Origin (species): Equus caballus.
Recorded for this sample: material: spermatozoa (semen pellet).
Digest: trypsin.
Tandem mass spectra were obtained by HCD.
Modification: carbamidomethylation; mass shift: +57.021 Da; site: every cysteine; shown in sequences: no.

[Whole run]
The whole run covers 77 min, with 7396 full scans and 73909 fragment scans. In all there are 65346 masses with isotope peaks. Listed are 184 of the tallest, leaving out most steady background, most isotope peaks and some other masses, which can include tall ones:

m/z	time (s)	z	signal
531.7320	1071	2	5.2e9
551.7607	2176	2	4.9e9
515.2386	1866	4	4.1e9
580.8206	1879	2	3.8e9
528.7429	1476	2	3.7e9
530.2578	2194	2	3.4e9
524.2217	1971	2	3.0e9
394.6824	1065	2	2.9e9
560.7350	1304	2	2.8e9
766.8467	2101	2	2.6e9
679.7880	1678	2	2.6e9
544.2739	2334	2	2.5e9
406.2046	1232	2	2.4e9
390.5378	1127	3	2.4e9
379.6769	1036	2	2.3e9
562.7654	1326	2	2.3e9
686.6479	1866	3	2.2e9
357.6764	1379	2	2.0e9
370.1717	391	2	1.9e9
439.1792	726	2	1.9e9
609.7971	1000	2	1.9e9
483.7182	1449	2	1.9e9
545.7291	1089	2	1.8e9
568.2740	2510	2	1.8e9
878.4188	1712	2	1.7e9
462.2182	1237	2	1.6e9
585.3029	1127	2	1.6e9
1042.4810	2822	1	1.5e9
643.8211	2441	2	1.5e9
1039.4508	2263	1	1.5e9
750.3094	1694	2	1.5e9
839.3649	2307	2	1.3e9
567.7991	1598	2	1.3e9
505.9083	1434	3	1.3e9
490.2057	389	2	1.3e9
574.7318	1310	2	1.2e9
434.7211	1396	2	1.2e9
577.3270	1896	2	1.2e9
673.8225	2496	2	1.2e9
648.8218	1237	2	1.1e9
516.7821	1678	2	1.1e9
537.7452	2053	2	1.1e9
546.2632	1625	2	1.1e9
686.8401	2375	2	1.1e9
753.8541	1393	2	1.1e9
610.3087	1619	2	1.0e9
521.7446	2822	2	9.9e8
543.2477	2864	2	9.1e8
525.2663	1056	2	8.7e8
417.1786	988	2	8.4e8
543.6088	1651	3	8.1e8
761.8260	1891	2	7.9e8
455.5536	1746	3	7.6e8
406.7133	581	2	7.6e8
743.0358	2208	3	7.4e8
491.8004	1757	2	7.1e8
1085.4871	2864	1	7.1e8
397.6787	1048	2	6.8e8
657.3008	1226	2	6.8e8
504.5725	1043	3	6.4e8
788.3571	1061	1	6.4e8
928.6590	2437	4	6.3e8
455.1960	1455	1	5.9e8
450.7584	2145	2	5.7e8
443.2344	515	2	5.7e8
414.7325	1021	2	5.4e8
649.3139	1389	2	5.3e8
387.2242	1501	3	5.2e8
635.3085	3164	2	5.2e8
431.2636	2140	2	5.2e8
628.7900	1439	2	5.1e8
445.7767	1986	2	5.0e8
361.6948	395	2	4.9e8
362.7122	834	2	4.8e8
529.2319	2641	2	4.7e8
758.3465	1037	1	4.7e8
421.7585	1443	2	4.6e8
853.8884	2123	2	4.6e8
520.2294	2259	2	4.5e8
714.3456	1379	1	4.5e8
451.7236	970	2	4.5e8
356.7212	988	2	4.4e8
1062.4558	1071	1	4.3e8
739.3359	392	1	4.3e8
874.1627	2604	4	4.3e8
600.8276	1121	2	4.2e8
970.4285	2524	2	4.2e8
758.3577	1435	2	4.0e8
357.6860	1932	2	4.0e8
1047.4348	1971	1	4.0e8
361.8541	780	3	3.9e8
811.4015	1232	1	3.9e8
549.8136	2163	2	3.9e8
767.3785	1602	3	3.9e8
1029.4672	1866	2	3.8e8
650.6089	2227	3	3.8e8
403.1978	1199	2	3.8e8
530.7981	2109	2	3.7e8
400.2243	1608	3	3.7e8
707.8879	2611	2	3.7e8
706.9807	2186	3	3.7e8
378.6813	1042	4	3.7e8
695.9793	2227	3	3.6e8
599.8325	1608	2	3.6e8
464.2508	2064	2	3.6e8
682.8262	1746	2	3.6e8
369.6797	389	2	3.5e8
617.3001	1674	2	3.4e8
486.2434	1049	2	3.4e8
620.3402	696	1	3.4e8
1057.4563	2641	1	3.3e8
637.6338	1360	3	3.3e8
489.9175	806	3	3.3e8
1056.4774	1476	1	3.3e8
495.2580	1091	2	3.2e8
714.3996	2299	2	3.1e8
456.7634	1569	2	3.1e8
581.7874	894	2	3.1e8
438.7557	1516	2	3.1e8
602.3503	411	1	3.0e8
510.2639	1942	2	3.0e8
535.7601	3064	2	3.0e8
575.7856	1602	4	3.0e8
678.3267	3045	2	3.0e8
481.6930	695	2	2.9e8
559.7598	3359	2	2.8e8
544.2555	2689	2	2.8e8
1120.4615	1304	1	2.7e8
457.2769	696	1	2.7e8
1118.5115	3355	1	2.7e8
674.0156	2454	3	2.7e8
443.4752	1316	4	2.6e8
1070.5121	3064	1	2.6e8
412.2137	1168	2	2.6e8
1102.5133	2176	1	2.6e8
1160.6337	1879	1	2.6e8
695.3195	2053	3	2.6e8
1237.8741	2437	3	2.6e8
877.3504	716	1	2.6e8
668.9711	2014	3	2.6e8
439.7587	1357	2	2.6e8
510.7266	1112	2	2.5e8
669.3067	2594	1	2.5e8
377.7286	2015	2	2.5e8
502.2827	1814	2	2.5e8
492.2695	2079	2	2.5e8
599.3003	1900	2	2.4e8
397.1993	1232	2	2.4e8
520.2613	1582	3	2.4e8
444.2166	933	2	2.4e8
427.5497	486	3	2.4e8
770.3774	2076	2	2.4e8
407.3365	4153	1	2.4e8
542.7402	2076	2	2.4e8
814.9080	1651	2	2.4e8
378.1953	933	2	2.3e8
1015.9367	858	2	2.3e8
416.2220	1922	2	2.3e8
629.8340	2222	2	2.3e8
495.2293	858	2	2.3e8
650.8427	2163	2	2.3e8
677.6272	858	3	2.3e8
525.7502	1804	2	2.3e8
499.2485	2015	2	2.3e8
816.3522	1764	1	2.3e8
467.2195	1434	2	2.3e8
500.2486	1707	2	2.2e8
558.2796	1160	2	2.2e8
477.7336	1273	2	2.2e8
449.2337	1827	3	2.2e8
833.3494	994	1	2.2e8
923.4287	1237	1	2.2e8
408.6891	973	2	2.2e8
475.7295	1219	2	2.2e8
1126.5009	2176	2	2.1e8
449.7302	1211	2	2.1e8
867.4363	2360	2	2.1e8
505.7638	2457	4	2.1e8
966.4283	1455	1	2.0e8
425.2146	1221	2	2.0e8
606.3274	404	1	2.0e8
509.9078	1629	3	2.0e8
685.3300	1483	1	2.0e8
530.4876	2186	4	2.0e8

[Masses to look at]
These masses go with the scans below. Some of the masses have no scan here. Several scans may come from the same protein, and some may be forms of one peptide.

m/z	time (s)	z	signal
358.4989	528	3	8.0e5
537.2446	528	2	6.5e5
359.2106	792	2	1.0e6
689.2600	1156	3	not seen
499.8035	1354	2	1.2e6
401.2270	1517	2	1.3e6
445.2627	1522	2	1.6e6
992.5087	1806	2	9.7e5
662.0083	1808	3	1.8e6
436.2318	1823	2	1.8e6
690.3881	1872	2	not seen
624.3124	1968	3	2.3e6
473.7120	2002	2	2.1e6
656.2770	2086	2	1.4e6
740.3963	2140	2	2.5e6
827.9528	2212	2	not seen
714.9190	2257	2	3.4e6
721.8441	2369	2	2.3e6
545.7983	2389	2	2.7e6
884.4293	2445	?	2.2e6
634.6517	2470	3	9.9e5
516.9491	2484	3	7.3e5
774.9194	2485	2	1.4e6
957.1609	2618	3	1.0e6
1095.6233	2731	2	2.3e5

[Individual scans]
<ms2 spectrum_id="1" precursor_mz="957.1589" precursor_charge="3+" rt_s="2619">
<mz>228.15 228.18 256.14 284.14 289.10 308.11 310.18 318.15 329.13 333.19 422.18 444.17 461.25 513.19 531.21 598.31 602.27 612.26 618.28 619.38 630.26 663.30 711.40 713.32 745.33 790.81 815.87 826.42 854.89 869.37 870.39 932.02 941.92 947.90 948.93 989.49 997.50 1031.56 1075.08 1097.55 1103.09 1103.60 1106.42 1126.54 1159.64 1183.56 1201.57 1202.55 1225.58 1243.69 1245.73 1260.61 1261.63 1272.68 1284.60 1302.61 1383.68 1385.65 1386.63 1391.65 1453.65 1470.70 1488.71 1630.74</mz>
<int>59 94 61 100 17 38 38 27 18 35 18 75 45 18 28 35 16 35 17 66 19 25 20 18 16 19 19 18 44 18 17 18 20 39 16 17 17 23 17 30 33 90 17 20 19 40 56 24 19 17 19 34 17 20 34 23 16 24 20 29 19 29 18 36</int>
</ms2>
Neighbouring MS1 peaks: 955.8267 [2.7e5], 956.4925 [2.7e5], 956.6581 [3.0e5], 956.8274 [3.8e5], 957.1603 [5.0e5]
Match: FCQNLGSQASTVTEVLELRDPLVYK picked at isotope +2 (medium, 80%); else FCQNLGSQ(deam)ASTVTEVLELRDPLVYK picked at isotope +1 (very low, 10%)
From: long-chain-fatty-acid--CoA ligase (ACSBG2, A0A3Q2H0M2)
Marked peaks for the leading candidate: {"b2": 308.11, "y2": 310.18, "y5": 619.38, "b5": 663.30, "y20^2+": 1103.09, "y20^2+ isotope": 1103.60, "y21^2+": 1159.64, "y10": 1245.73}

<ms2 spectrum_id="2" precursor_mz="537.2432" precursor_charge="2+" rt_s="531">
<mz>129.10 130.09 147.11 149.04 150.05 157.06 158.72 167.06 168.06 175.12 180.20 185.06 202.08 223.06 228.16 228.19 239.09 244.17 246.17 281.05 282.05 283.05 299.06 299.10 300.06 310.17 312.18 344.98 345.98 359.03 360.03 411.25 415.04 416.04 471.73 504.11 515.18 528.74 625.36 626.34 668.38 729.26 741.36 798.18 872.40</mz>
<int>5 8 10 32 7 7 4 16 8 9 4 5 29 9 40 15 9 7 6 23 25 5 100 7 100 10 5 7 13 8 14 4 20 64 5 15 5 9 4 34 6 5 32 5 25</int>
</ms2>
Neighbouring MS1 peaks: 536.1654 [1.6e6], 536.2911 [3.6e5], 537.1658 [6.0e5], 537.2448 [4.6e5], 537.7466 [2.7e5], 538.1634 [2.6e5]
Match: SNMDGSAVHR (high, 99%)
From: Sortilin-related receptor (SORL1, A0A3Q2H916)
Marked peaks: {"y1": 175.12, "b2-NH3": 185.06, "b2": 202.08, "y2": 312.18, "y3": 411.25, "parent-NH3^2+": 528.74, "y6": 626.34, "y7": 741.36, "y8": 872.40}

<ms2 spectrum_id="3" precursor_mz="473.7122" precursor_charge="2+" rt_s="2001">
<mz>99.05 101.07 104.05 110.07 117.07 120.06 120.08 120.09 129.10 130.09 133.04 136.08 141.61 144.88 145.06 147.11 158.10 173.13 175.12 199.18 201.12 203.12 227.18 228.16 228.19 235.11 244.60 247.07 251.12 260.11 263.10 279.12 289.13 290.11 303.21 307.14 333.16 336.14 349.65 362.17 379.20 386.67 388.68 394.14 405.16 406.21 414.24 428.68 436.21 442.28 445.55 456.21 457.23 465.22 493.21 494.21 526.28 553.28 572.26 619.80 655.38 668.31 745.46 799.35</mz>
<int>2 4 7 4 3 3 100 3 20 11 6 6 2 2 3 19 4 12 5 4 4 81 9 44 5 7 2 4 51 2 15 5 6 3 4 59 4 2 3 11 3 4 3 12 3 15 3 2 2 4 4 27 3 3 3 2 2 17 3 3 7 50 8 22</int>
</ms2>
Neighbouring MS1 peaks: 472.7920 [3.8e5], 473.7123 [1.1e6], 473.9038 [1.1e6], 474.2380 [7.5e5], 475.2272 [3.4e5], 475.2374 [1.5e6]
Match: FMDFVCK (high, 99%)
From: Sortilin-related receptor (SORL1, A0A3Q2H916)
Marked peaks: {"imm. M": 104.05, "imm. F": 120.08, "y1-H2O": 129.10, "y1-NH3": 130.09, "imm. C(cam)": 133.04, "y1": 147.11, "int(DF-CO)": 235.11, "int(MD)": 247.07, "a2": 251.12, "int(VC)": 260.11, "int(DF)": 263.10, "b2": 279.12, "y2-H2O": 289.13, "y2-NH3": 290.11, "y2": 307.14, "int(DFV)": 362.17, "b3": 394.14, "y3": 406.21, "int(MDFV)": 493.21, "y4": 553.28, "y5": 668.31, "y6": 799.35}

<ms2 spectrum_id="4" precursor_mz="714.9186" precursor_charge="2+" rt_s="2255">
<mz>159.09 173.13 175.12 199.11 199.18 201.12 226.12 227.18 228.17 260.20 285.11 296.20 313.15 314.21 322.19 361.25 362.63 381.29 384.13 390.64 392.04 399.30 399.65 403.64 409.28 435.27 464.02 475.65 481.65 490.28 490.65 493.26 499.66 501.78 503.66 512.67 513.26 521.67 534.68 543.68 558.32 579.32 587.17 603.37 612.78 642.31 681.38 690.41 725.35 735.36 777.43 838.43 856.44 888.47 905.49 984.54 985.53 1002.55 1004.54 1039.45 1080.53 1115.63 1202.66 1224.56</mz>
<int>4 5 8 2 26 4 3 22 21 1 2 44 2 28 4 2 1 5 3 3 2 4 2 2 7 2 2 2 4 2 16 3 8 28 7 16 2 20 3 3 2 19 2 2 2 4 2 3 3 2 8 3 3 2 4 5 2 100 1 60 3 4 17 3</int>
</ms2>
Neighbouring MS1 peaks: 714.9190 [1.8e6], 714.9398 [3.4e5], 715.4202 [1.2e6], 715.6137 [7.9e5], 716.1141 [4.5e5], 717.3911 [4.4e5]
Match: ILSIPQSSLETLK (high, 99%)
From: long-chain-fatty-acid--CoA ligase (ACSBG2, A0A3Q2H0M2)
Marked peaks: {"int(LS-CO)": 173.13, "a2": 199.18, "int(LS)": 201.12, "int(PQ)": 226.12, "b2": 227.18, "y2": 260.20, "b3-H2O": 296.20, "int(PQS)": 313.15, "b3": 314.21, "y3": 361.25, "b4-H2O": 409.28, "y4": 490.28, "y9-NH3^2+": 493.26, "y9^2+": 501.78, "int(PQSSL)": 513.26, "y10^2+": 558.32, "y5": 603.37, "int(PQSSLE)": 642.31, "y6": 690.41, "y7": 777.43, "y8-NH3": 888.47, "y8": 905.49, "y9-H2O": 984.54, "y9-NH3": 985.53, "y9": 1002.55, "y10": 1115.63, "y11": 1202.66}

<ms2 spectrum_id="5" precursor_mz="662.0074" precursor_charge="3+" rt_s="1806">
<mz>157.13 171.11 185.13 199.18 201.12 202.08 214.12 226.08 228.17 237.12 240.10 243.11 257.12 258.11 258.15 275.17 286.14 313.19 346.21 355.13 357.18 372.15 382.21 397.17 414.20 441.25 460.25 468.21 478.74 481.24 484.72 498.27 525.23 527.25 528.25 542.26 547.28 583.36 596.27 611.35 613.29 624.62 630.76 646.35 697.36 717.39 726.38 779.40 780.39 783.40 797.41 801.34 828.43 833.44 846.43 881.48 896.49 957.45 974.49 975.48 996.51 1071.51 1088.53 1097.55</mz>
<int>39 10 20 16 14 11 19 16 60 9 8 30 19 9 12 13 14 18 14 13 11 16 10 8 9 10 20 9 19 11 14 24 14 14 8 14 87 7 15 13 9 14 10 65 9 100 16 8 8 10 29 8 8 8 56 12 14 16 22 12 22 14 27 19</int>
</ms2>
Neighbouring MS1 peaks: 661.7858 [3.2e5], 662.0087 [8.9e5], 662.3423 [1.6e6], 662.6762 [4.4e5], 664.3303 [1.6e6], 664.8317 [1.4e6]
Match: AIQQGIDAVNQEAVSNAQK (high, 99%)
From: long-chain-fatty-acid--CoA ligase (ACSBG2, A0A3Q2H0M2)
Marked peaks: {"a2": 157.13, "int(GI)": 171.11, "b2": 185.13, "int(SN)": 202.08, "int(VN)": 214.12, "int(QE-H2O)": 240.10, "int(NQ)": 243.11, "int(QQ)": 257.12, "int(QE)": 258.11, "y2-NH3": 258.15, "y2": 275.17, "int(GID)": 286.14, "b3": 313.19, "y3": 346.21, "int(GIDA)": 357.18, "int(NQE)": 372.15, "int(QGID)": 414.20, "b4": 441.25, "y4": 460.25, "y9-H2O^2+": 478.74, "b5-NH3": 481.24, "b5": 498.27, "y5": 547.28, "a6": 583.36, "b6": 611.35, "y6": 646.35, "y7": 717.39, "b7": 726.38, "b8-H2O": 779.40, "b8-NH3": 780.39, "b8": 797.41, "y8-H2O": 828.43, "y8": 846.43, "b9": 896.49, "y9": 974.49, "y10-NH3": 1071.51, "y10": 1088.53}

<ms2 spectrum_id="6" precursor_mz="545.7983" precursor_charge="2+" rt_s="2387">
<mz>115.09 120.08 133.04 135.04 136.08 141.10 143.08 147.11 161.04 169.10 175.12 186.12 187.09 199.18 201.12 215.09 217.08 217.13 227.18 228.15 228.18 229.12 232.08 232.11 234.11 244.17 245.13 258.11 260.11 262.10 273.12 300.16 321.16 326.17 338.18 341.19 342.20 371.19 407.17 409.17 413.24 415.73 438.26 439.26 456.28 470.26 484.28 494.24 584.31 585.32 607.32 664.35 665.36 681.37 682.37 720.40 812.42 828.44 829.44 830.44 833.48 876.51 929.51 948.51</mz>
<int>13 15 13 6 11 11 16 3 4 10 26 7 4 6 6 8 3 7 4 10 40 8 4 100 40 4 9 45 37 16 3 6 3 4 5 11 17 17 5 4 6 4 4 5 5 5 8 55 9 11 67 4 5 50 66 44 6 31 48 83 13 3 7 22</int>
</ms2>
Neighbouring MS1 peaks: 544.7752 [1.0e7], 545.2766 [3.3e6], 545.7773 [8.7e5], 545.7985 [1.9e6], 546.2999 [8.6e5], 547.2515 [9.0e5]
Match: AADLLLGFDR (high, 99%)
From: Sortilin-related receptor (SORL1, A0A3Q2H916)
Marked peaks: {"a2": 115.09, "imm. F": 120.08, "b2": 143.08, "y1": 175.12, "b3": 258.11, "y2-NH3": 273.12, "int(ADL)": 300.16, "b4": 371.19, "int(ADLL)": 413.24, "a5": 456.28, "b5": 484.28, "y4": 494.24, "y5": 607.32, "y6": 720.40, "y7": 833.48, "y8": 948.51}

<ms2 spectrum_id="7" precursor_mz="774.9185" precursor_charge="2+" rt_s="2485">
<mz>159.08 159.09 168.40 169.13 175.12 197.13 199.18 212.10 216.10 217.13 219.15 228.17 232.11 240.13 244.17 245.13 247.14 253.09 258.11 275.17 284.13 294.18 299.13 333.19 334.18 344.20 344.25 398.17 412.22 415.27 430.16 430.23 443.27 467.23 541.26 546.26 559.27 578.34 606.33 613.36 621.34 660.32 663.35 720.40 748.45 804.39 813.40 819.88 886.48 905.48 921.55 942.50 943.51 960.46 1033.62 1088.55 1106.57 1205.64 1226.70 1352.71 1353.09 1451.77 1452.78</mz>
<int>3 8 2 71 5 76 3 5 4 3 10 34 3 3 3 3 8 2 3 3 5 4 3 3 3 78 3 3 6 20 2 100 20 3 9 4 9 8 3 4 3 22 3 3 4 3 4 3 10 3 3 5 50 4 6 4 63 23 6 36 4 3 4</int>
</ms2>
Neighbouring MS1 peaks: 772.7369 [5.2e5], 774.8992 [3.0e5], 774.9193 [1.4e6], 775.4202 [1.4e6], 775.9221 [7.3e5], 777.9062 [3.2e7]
Match: PVFVYGLLTEPGEK (high, 99%)
From: Sortilin-related receptor (SORL1, A0A3Q2H916)
Marked peaks: {"a2": 169.13, "b2": 197.13, "int(VF-CO)": 219.15, "int(VF)": 247.14, "int(EPG)": 284.13, "int(YGL)": 334.18, "b3": 344.20, "y4-H2O": 412.22, "a4": 415.27, "y4": 430.23, "b4": 443.27, "int(FVYG)": 467.23, "y5-H2O": 541.26, "y5": 559.27, "a5": 578.34, "b5": 606.33, "y6": 660.32, "b6": 663.35, "y8": 886.48, "y9": 943.51, "y10": 1106.57, "y11": 1205.64, "y12": 1352.71, "y13": 1451.77}

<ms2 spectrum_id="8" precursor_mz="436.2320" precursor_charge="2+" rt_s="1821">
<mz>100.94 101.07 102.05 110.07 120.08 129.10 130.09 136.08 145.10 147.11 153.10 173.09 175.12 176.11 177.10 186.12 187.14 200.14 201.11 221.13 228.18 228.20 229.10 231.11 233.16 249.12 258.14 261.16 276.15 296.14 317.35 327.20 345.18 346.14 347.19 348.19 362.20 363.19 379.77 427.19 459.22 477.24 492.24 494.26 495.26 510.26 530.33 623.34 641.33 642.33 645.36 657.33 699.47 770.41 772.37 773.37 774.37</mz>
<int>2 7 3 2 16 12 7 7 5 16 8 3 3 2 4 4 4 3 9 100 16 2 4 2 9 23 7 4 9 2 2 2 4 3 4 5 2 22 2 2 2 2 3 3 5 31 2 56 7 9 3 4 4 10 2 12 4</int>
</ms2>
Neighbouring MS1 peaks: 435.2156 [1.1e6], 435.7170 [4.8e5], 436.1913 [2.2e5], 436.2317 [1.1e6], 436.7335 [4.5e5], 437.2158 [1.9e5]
Match: TFIFSEK (high, 99%)
From: Sortilin-related receptor (SORL1, A0A3Q2H916)
Marked peaks: {"imm. E": 102.05, "imm. F": 120.08, "y1-H2O": 129.10, "y1-NH3": 130.09, "y1": 147.11, "a2": 221.13, "b2-H2O": 231.11, "int(FI-CO)": 233.16, "b2": 249.12, "y2-H2O": 258.14, "int(FI)": 261.16, "y2": 276.15, "y3-H2O": 345.18, "int(IFS)": 348.19, "b3": 362.20, "y3": 363.19, "y4-H2O": 492.24, "int(FIFS)": 495.26, "y4": 510.26, "y5": 623.34, "y6": 770.41}

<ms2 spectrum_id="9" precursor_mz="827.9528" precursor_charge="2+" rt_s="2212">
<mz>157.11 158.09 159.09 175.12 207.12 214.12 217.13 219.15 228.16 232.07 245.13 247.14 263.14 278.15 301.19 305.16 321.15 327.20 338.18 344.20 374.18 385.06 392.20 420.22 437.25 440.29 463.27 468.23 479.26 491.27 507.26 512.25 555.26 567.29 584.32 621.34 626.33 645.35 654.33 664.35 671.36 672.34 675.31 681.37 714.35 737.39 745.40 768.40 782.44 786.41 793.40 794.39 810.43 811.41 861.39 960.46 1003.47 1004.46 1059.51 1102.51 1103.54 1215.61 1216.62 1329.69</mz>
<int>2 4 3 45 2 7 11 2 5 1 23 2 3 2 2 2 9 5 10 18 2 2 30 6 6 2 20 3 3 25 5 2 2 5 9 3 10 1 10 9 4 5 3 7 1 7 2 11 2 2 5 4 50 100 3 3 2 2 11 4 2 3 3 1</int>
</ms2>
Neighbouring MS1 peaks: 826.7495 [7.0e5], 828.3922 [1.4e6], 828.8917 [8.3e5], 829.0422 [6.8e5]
Match: VNILLVENDEQLQK (fairly high, 90%)
From: long-chain-fatty-acid--CoA ligase (ACSBG2, A0A3Q2H0M2)
Marked peaks: {"b2": 214.12, "b3": 327.20, "b4": 440.29, "y5": 645.35, "y8": 1003.47, "y10": 1215.61, "y10 isotope": 1216.62}

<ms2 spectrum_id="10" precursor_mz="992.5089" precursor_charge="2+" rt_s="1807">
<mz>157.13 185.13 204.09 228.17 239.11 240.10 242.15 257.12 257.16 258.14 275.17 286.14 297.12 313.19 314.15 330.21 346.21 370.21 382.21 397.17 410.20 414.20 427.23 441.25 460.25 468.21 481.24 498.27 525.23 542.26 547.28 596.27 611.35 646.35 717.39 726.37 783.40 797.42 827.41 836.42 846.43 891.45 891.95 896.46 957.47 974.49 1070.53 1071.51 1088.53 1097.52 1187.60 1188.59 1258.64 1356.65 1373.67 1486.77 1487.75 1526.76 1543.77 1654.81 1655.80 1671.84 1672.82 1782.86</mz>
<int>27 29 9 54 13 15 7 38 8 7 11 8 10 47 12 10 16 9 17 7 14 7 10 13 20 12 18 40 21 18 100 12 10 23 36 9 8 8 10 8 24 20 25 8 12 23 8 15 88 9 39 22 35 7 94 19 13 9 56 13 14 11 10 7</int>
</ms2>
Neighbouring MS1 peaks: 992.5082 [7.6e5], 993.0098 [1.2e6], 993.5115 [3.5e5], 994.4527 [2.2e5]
The same neutral mass as scan 5, in a different charge state and at about the same time. Recurring here: that scan's y3, y4, y5, y6, y7, y8, y9 and y10.
Match: AIQQGIDAVNQEAVSNAQK (high, 99%)
From: long-chain-fatty-acid--CoA ligase (ACSBG2, A0A3Q2H0M2)
Marked peaks: {"a2": 157.13, "b2": 185.13, "int(IQ)": 242.15, "int(QQ)": 257.12, "y2-NH3": 258.14, "y2": 275.17, "int(GID)": 286.14, "b3": 313.19, "int(QQG)": 314.15, "y3": 346.21, "int(IQQ)": 370.21, "int(QGID)": 414.20, "int(IQQG)": 427.23, "b4": 441.25, "y4": 460.25, "b5-NH3": 481.24, "b5": 498.27, "y5": 547.28, "b6": 611.35, "y6": 646.35, "y7": 717.39, "b7": 726.37, "b8": 797.42, "y16-H2O^2+": 827.41, "y16^2+": 836.42, "y8": 846.43, "y17-H2O^2+": 891.45, "y17-H2O^2+ isotope": 891.95, "y9-NH3": 957.47, "y9": 974.49, "y10-H2O": 1070.53, "y10-NH3": 1071.51, "y10": 1088.53, "y11": 1187.60, "y12": 1258.64, "y13-NH3": 1356.65, "y13": 1373.67, "y14": 1486.77, "y15-NH3": 1526.76, "y15": 1543.77, "y16-NH3": 1654.81, "y16": 1671.84, "y17-NH3": 1782.86}

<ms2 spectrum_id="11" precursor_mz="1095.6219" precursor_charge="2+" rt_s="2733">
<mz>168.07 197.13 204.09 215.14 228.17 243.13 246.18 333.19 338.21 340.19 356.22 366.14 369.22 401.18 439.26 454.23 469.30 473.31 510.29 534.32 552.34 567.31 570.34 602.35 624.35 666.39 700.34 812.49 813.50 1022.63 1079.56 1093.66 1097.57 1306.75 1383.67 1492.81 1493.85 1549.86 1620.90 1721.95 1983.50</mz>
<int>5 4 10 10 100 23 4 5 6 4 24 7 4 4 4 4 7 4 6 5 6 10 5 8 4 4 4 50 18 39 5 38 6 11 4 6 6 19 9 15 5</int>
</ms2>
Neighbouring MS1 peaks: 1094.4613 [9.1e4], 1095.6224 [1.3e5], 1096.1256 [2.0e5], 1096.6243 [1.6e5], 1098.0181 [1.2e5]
Match: EILITAGGENVAPIPIENLVK (high, 99%)
From: long-chain-fatty-acid--CoA ligase (ACSBG2, A0A3Q2H0M2)
Marked peaks: {"a2": 215.14, "b2": 243.13, "y2": 246.18, "b3-H2O": 338.21, "int(PIE)": 340.19, "b3": 356.22, "b4": 469.30, "y4": 473.31, "b5-H2O": 552.34, "int(PIENL)": 567.31, "b5": 570.34, "y5": 602.35, "int(PIENLV)": 666.39, "y7": 812.49, "y9": 1022.63, "b11-H2O": 1079.56, "y10": 1093.66, "b11": 1097.57, "y14": 1492.81, "y15": 1549.86, "y16": 1620.90, "y17": 1721.95}

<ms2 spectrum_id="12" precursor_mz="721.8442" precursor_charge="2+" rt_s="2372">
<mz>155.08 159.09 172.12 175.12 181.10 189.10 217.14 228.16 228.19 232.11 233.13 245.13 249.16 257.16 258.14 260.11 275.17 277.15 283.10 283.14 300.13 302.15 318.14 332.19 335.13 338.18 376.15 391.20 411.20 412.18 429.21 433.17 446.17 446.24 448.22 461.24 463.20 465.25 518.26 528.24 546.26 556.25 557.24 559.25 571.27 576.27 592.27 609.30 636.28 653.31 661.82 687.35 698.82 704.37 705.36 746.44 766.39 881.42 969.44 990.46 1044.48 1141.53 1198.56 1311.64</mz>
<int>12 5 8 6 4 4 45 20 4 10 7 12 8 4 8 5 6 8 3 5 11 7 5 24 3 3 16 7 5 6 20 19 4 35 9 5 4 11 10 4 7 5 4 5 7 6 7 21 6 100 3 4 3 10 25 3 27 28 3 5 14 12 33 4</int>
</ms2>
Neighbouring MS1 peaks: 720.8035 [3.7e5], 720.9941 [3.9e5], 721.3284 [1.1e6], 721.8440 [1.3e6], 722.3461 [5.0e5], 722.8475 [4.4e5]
Match: MLGPYDIPMSYR (high, 99%)
From: long-chain-fatty-acid--CoA ligase (ACSBG2, A0A3Q2H0M2)
Marked peaks: {"int(GP)": 155.08, "y1": 175.12, "a2": 217.14, "b2": 245.13, "b3": 302.15, "int(GPY)": 318.14, "y2": 338.18, "int(PYD)": 376.15, "int(GPYD)": 433.17, "y9^2+": 571.27, "y5-NH3": 636.28, "y5": 653.31, "y6": 766.39, "y7": 881.42, "y8": 1044.48, "y9": 1141.53, "y10": 1198.56, "y11": 1311.64}

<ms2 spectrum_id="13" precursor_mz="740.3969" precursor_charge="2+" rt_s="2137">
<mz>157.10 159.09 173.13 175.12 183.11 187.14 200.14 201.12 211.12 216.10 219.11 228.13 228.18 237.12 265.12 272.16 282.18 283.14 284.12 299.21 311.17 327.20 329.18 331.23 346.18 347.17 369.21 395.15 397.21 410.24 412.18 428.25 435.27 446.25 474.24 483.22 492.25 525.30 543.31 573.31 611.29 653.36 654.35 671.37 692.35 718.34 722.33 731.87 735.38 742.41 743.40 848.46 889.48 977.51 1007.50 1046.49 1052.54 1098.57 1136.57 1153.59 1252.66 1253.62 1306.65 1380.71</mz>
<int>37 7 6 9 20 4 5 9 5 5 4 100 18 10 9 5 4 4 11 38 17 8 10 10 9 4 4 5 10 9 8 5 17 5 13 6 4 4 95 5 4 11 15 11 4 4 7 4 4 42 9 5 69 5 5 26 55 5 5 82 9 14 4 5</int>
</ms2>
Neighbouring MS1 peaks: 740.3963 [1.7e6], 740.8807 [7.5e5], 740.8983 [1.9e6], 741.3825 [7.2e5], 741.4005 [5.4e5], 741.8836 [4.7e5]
Match: VGAVTYFAQPDALK (high, 99%)
From: long-chain-fatty-acid--CoA ligase (ACSBG2, A0A3Q2H0M2)
Marked peaks: {"b2": 157.10, "int(VT-CO)": 173.13, "int(VT-H2O)": 183.11, "a3": 200.14, "int(VT)": 201.12, "int(FA)": 219.11, "b3": 228.13, "int(TY-CO)": 237.12, "int(TY)": 265.12, "int(AVT)": 272.16, "int(PDA)": 284.12, "a4": 299.21, "b4": 327.20, "int(GAVT)": 329.18, "y3": 331.23, "int(PDAL)": 397.21, "b5-H2O": 410.24, "int(TYF)": 412.18, "b5": 428.25, "int(TYFA)": 483.22, "y5-H2O": 525.30, "y5": 543.31, "b6-H2O": 573.31, "y6-H2O": 653.36, "y6-NH3": 654.35, "y6": 671.37, "parent-NH3^2+": 731.87, "y7": 742.41, "y8": 889.48, "y9": 1052.54, "y10": 1153.59, "y11": 1252.66, "y13": 1380.71}
Likely interfering peptide: ARFEELNADLFR [z=2] - y1 175.12, y3 435.27, y6 735.38, y7 848.46, b9 1046.49, y10 1253.62, b11 1306.65

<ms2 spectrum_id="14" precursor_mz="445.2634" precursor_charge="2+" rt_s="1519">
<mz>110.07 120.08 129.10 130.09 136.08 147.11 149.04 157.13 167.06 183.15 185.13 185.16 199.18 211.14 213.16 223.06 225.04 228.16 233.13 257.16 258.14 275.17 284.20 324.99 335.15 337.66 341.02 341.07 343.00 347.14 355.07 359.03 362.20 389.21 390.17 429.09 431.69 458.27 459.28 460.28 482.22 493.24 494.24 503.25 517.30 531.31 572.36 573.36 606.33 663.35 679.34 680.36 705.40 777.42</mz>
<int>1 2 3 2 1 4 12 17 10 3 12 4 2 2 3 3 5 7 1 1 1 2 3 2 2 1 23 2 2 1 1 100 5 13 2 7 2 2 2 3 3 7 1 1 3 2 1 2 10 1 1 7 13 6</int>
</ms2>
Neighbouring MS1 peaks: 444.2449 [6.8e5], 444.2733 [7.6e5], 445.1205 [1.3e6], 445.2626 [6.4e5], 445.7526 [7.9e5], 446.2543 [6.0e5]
Match: ALVLMSQK (high, 99%)
From: Sortilin-related receptor (SORL1, A0A3Q2H916)
Marked peaks: {"y1-H2O": 129.10, "y1-NH3": 130.09, "y1": 147.11, "a2": 157.13, "b2": 185.13, "y2-H2O": 257.16, "y2-NH3": 258.14, "y2": 275.17, "b3": 284.20, "int(MSQ)": 347.14, "y3": 362.20, "y4": 493.24, "y5": 606.33, "y6": 705.40}
Likely interfering peptide: LPYELQK [z=2] - b2 211.14, b4 503.25, y4 517.30, y5 680.36, y6 777.42

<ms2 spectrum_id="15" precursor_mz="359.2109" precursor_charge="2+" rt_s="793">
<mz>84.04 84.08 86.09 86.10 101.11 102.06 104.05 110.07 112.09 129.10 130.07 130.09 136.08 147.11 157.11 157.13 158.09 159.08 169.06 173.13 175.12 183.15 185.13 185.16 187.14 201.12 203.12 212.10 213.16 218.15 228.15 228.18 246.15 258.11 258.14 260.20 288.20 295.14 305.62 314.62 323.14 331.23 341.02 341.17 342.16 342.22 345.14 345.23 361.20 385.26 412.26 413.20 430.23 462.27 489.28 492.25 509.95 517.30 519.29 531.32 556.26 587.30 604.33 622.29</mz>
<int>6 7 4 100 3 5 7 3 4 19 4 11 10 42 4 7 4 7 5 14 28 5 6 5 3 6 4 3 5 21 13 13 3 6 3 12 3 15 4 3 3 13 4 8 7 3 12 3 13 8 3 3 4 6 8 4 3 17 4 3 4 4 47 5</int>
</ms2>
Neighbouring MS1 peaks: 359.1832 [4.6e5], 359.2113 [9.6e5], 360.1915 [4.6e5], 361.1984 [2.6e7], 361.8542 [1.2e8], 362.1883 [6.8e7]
Match: LSGEAIK (high, 98%)
From: long-chain-fatty-acid--CoA ligase (ACSBG2, A0A3Q2H0M2)
Marked peaks: {"imm. E-H2O": 84.04, "imm. K-NH3": 84.08, "imm. L/I": 86.10, "imm. K": 101.11, "imm. E": 102.06, "y1-H2O": 129.10, "y1-NH3": 130.09, "y1": 147.11, "int(AI-CO)": 157.13, "a2": 173.13, "int(AI)": 185.13, "b2": 201.12, "int(GEA)": 258.11, "b3": 258.14, "y2": 260.20, "y3": 331.23, "int(SGEA)": 345.14, "y5": 517.30, "y6-NH3": 587.30, "y6": 604.33}

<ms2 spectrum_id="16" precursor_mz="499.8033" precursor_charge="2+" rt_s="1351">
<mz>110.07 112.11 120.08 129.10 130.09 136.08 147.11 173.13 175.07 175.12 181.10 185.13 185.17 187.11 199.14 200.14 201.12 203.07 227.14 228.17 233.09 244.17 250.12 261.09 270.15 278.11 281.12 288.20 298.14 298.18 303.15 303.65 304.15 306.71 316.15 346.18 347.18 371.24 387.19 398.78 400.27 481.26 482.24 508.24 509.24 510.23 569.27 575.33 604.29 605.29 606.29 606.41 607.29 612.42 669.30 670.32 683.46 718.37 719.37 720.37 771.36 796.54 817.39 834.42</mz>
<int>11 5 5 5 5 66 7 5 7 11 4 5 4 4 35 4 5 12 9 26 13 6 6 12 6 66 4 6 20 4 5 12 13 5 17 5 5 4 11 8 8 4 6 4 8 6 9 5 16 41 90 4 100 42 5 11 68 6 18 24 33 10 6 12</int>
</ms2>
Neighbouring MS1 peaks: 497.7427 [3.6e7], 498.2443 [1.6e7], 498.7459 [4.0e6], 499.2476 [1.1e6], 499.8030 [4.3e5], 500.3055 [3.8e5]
Match: DSLALVRPK (high, 99%)
From: Sortilin-related receptor (SORL1, A0A3Q2H916)
Marked peaks: {"y1-H2O": 129.10, "y1-NH3": 130.09, "y1": 147.11, "a2": 175.07, "b2": 203.07, "y2-NH3": 227.14, "y2": 244.17, "b3-H2O": 298.14, "y5^2+": 306.71, "b3": 316.15, "b4": 387.19, "y7^2+": 398.78, "y3": 400.27, "y5": 612.42, "y6": 683.46, "y7": 796.54}

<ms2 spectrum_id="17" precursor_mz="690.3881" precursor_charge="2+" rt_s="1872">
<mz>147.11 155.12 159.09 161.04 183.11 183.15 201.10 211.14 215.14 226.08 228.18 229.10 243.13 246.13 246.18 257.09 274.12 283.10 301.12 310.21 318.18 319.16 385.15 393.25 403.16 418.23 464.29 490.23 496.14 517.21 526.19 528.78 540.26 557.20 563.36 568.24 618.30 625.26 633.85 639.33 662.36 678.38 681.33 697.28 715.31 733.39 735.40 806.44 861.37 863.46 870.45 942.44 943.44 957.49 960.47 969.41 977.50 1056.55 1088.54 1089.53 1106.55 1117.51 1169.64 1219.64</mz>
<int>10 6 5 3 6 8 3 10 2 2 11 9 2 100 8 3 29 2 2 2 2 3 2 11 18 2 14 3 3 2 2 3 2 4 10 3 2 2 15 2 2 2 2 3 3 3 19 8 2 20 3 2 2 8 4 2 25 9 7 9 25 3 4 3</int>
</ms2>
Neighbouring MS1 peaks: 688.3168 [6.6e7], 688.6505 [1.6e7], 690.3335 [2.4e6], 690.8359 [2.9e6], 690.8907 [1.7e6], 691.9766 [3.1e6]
Match: IPIVSHAMLVGDK (high, 99%)
From: long-chain-fatty-acid--CoA ligase (ACSBG2, A0A3Q2H0M2)
Marked peaks: {"y1": 147.11, "a2": 183.15, "b2": 211.14, "y3": 319.16, "y4": 418.23, "y10^2+": 528.78, "y12^2+": 633.85, "y6": 662.36, "y7": 733.39, "y8": 870.45, "y9": 957.49, "y10": 1056.55, "y11": 1169.64}
Likely interfering peptide: CLENGAGDVAFVK [z=2] - y2 246.18, b2 274.12, y3 393.25, b3 403.16, y4 464.29, b4 517.21, y5 563.36, y6 678.38, y7 735.40, y8 806.44, y9 863.46, y10 977.50, y11 1106.55, y12 1219.64

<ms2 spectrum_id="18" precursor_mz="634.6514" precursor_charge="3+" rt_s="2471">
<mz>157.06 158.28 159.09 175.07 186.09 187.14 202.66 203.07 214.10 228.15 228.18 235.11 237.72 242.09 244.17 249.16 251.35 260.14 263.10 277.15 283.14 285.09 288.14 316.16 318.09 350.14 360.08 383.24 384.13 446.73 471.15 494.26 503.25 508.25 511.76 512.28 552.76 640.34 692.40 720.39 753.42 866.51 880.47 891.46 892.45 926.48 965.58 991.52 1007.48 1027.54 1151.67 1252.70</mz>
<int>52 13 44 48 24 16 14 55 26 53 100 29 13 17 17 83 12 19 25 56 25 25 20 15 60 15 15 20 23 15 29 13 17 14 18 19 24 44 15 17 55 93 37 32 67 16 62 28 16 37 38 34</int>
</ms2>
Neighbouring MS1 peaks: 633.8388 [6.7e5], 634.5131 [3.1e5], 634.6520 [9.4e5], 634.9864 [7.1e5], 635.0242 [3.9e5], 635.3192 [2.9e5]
Match: SDDFGQTWVLIQEHVK (high, 99%)
From: Sortilin-related receptor (SORL1, A0A3Q2H916)
Marked peaks: {"imm. W": 159.09, "a2": 175.07, "b2": 203.07, "b3": 318.09, "y3": 383.24, "y4": 512.28, "y5": 640.34, "y6": 753.42, "y7": 866.51, "y8": 965.58, "y9": 1151.67, "y10": 1252.70}

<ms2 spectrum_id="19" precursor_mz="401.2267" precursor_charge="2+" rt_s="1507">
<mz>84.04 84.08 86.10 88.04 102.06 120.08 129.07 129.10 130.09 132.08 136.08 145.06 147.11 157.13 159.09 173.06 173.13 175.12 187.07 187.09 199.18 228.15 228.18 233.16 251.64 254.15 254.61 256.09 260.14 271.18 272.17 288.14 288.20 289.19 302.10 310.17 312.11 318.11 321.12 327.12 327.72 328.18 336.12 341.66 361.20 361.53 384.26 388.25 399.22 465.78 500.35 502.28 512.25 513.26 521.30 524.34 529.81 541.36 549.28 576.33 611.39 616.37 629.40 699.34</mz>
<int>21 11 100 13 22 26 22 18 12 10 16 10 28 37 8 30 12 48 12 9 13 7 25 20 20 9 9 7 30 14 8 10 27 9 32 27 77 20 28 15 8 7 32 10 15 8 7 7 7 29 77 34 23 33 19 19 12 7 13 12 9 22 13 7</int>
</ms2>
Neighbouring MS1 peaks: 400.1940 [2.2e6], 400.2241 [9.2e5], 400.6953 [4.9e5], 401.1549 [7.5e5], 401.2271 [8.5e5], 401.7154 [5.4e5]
Match: DGEVLLR (fairly high, 85%)
From: long-chain-fatty-acid--CoA ligase (ACSBG2, A0A3Q2H0M2)
Marked peaks: {"imm. E-H2O": 84.04, "imm. L/I": 86.10, "a1": 88.04, "imm. E": 102.06, "a2": 145.06, "b2": 173.06, "y1": 175.12, "y2-NH3": 271.18, "y2": 288.20, "b3": 302.10, "y3-NH3": 384.26, "int(GEVL)": 399.22, "y4": 500.35, "y5-H2O": 611.39, "y5": 629.40}

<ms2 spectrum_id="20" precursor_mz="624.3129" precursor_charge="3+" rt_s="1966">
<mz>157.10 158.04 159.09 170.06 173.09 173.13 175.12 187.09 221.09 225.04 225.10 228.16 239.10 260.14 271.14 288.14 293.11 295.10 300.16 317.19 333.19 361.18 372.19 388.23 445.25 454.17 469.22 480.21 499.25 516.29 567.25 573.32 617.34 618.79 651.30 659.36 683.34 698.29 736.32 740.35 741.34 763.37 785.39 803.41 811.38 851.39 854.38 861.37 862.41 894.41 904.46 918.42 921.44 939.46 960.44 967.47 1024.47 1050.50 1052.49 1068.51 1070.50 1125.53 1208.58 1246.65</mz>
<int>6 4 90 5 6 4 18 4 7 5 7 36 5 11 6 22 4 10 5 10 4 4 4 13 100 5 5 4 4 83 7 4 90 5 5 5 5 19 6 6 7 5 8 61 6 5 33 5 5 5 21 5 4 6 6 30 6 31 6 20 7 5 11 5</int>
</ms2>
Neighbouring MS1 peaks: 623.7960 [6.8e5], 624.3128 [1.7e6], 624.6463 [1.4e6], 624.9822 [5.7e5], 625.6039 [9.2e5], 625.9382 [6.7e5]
Match: GVMLSHDNITWTAGAAAR (high, 99%)
From: long-chain-fatty-acid--CoA ligase (ACSBG2, A0A3Q2H0M2)
Marked peaks: {"b2": 157.10, "imm. W": 159.09, "int(TA)": 173.09, "y1": 175.12, "int(SH)": 225.10, "a3": 260.14, "int(AGAA)": 271.14, "b3": 288.14, "y3-NH3": 300.16, "y3": 317.19, "y4": 388.23, "y5": 445.25, "int(SHDN)": 454.17, "int(MLSH)": 469.22, "y6": 516.29, "y7": 617.34, "b11-H2O^2+": 618.79, "y13-H2O^2+": 683.34, "y8": 803.41, "b8": 854.38, "y9": 904.46, "b9": 967.47, "b10-H2O": 1050.50, "b10": 1068.51}

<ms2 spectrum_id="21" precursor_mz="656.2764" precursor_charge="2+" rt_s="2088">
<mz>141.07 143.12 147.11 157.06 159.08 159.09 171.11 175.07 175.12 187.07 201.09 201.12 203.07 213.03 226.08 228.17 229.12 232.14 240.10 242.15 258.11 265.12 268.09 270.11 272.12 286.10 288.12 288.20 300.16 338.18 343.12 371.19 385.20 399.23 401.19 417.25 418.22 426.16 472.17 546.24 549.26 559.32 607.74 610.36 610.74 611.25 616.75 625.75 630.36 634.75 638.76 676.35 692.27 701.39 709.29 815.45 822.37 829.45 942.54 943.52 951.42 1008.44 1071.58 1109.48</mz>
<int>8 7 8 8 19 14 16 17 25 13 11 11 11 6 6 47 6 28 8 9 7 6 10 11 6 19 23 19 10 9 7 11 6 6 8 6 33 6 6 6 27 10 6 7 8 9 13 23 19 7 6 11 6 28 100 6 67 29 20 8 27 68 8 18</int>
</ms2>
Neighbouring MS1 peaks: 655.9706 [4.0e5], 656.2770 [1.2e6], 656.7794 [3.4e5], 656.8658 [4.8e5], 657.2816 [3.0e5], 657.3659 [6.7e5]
Match: DSTGEICMWGR (high, 99%)
From: long-chain-fatty-acid--CoA ligase (ACSBG2, A0A3Q2H0M2)
Marked peaks: {"int(TG-H2O)": 141.07, "int(TG)": 159.08, "imm. W": 159.09, "a2": 175.07, "y1": 175.12, "int(GE)": 187.07, "b2": 203.07, "y2": 232.14, "int(TGE-H2O)": 270.11, "b3-H2O": 286.10, "int(TGE)": 288.12, "int(GEI)": 300.16, "b4-H2O": 343.12, "y3-NH3": 401.19, "y3": 418.22, "b5-H2O": 472.17, "y9-H2O^2+": 546.24, "y4": 549.26, "y5-NH3": 692.27, "y5": 709.29, "y6": 822.37, "y7": 951.42, "y8": 1008.44, "y9": 1109.48}
Likely interfering peptide: VAAELQAAAAELR [z=2] - b2 171.11, b3 242.15, y2 288.20, b4 371.19, y3 417.25, y5 559.32, y6 630.36, y7 701.39, y8 829.45, y9 942.54, y10 1071.58

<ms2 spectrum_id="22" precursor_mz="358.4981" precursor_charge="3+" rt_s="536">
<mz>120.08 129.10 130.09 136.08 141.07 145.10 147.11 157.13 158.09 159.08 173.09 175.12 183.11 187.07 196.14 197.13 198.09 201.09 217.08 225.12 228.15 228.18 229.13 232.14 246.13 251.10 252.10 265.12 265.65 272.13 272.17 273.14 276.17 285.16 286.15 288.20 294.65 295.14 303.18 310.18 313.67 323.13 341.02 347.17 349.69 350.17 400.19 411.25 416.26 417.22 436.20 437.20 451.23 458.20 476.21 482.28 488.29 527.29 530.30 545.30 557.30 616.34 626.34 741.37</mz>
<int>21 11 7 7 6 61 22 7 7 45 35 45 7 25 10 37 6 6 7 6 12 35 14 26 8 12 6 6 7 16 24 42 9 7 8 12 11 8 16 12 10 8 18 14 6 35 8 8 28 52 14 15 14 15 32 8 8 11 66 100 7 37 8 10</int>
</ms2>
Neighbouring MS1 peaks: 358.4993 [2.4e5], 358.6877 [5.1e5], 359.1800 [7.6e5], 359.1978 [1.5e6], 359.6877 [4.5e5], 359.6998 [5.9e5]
The same neutral mass as scan 2, at another charge and at about the same time. Recurring here: that scan's y1, y3, y6 and y7.
Match: SNMDGSAVHR (fairly high, 90%)
From: Sortilin-related receptor (SORL1, A0A3Q2H916)
Marked peaks: {"y1-NH3": 158.09, "y1": 175.12, "y5^2+": 285.16, "y6^2+": 313.67, "y3": 411.25, "y4": 482.28, "y6": 626.34, "y7": 741.37}

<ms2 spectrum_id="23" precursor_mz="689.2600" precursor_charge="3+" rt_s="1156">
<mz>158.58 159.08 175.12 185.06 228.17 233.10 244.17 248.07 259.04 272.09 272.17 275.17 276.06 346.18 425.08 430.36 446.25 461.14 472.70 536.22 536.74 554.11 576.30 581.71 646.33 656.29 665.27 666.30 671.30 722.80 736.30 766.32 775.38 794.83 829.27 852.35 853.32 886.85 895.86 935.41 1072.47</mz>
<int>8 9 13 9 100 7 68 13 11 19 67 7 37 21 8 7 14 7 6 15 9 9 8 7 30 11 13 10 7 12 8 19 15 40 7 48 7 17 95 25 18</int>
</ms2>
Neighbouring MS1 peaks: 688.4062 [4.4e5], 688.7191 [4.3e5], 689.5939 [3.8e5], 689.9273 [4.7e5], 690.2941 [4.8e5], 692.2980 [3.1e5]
Match: DCSDGSDEQHCEPLCTR (high, 99%)
From: Sortilin-related receptor (SORL1, A0A3Q2H916)
Marked peaks: {"y1": 175.12, "a2": 248.07, "b2": 276.06, "y8^2+": 536.74, "y5": 646.33, "y10-H2O^2+": 656.29, "y11^2+": 722.80, "y12^2+": 766.32, "y6": 775.38, "y13^2+": 794.83, "y14^2+": 852.35, "y15-H2O^2+": 886.85, "y15^2+": 895.86, "y7": 935.41, "y8": 1072.47}

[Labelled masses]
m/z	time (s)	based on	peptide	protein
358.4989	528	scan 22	SNMDGSAVHR	SORL1
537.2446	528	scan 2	SNMDGSAVHR	SORL1
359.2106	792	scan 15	LSGEAIK	ACSBG2
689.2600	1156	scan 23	DCSDGSDEQHCEPLCTR	SORL1
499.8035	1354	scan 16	DSLALVRPK	SORL1
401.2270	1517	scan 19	DGEVLLR	ACSBG2
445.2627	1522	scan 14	ALVLMSQK	SORL1
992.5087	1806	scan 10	AIQQGIDAVNQEAVSNAQK	ACSBG2
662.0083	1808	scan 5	AIQQGIDAVNQEAVSNAQK	ACSBG2
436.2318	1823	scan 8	TFIFSEK	SORL1
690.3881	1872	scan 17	IPIVSHAMLVGDK	ACSBG2
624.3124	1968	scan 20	GVMLSHDNITWTAGAAAR	ACSBG2
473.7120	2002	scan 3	FMDFVCK	SORL1
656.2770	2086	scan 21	DSTGEICMWGR	ACSBG2
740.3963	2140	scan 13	VGAVTYFAQPDALK	ACSBG2
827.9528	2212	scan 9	VNILLVENDEQLQK	ACSBG2
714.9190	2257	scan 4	ILSIPQSSLETLK	ACSBG2
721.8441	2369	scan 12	MLGPYDIPMSYR	ACSBG2
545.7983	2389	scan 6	AADLLLGFDR	SORL1
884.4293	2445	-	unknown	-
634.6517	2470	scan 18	SDDFGQTWVLIQEHVK	SORL1
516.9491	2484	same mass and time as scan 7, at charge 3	PVFVYGLLTEPGEK	SORL1
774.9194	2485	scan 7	PVFVYGLLTEPGEK	SORL1
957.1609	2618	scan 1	FCQNLGSQASTVTEVLELRDPLVYK picked at isotope +2 (uncertain)	ACSBG2
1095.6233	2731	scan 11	EILITAGGENVAPIPIENLVK	ACSBG2

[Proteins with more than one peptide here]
- Scans 1, 4, 5, 9, 10, 11, 12, 13, 15, 17, 19, 20 and 21: 12 peptides of long-chain-fatty-acid--CoA ligase (ACSBG2, A0A3Q2H0M2). These scans cover residues 16-22, 136-162, 224-241, 277-290, 349-360, 447-457, 502-522, 525-537 and 562-612 of its 654 residues.
- Scans 2, 3, 6, 7, 8, 14, 16, 18, 22 and 23: 9 peptides of Sortilin-related receptor (SORL1, A0A3Q2H916). These scans cover residues 120-128, 212-221, 231-246, 570-590, 877-884, 902-911 and 1258-1281 of its 2206 residues.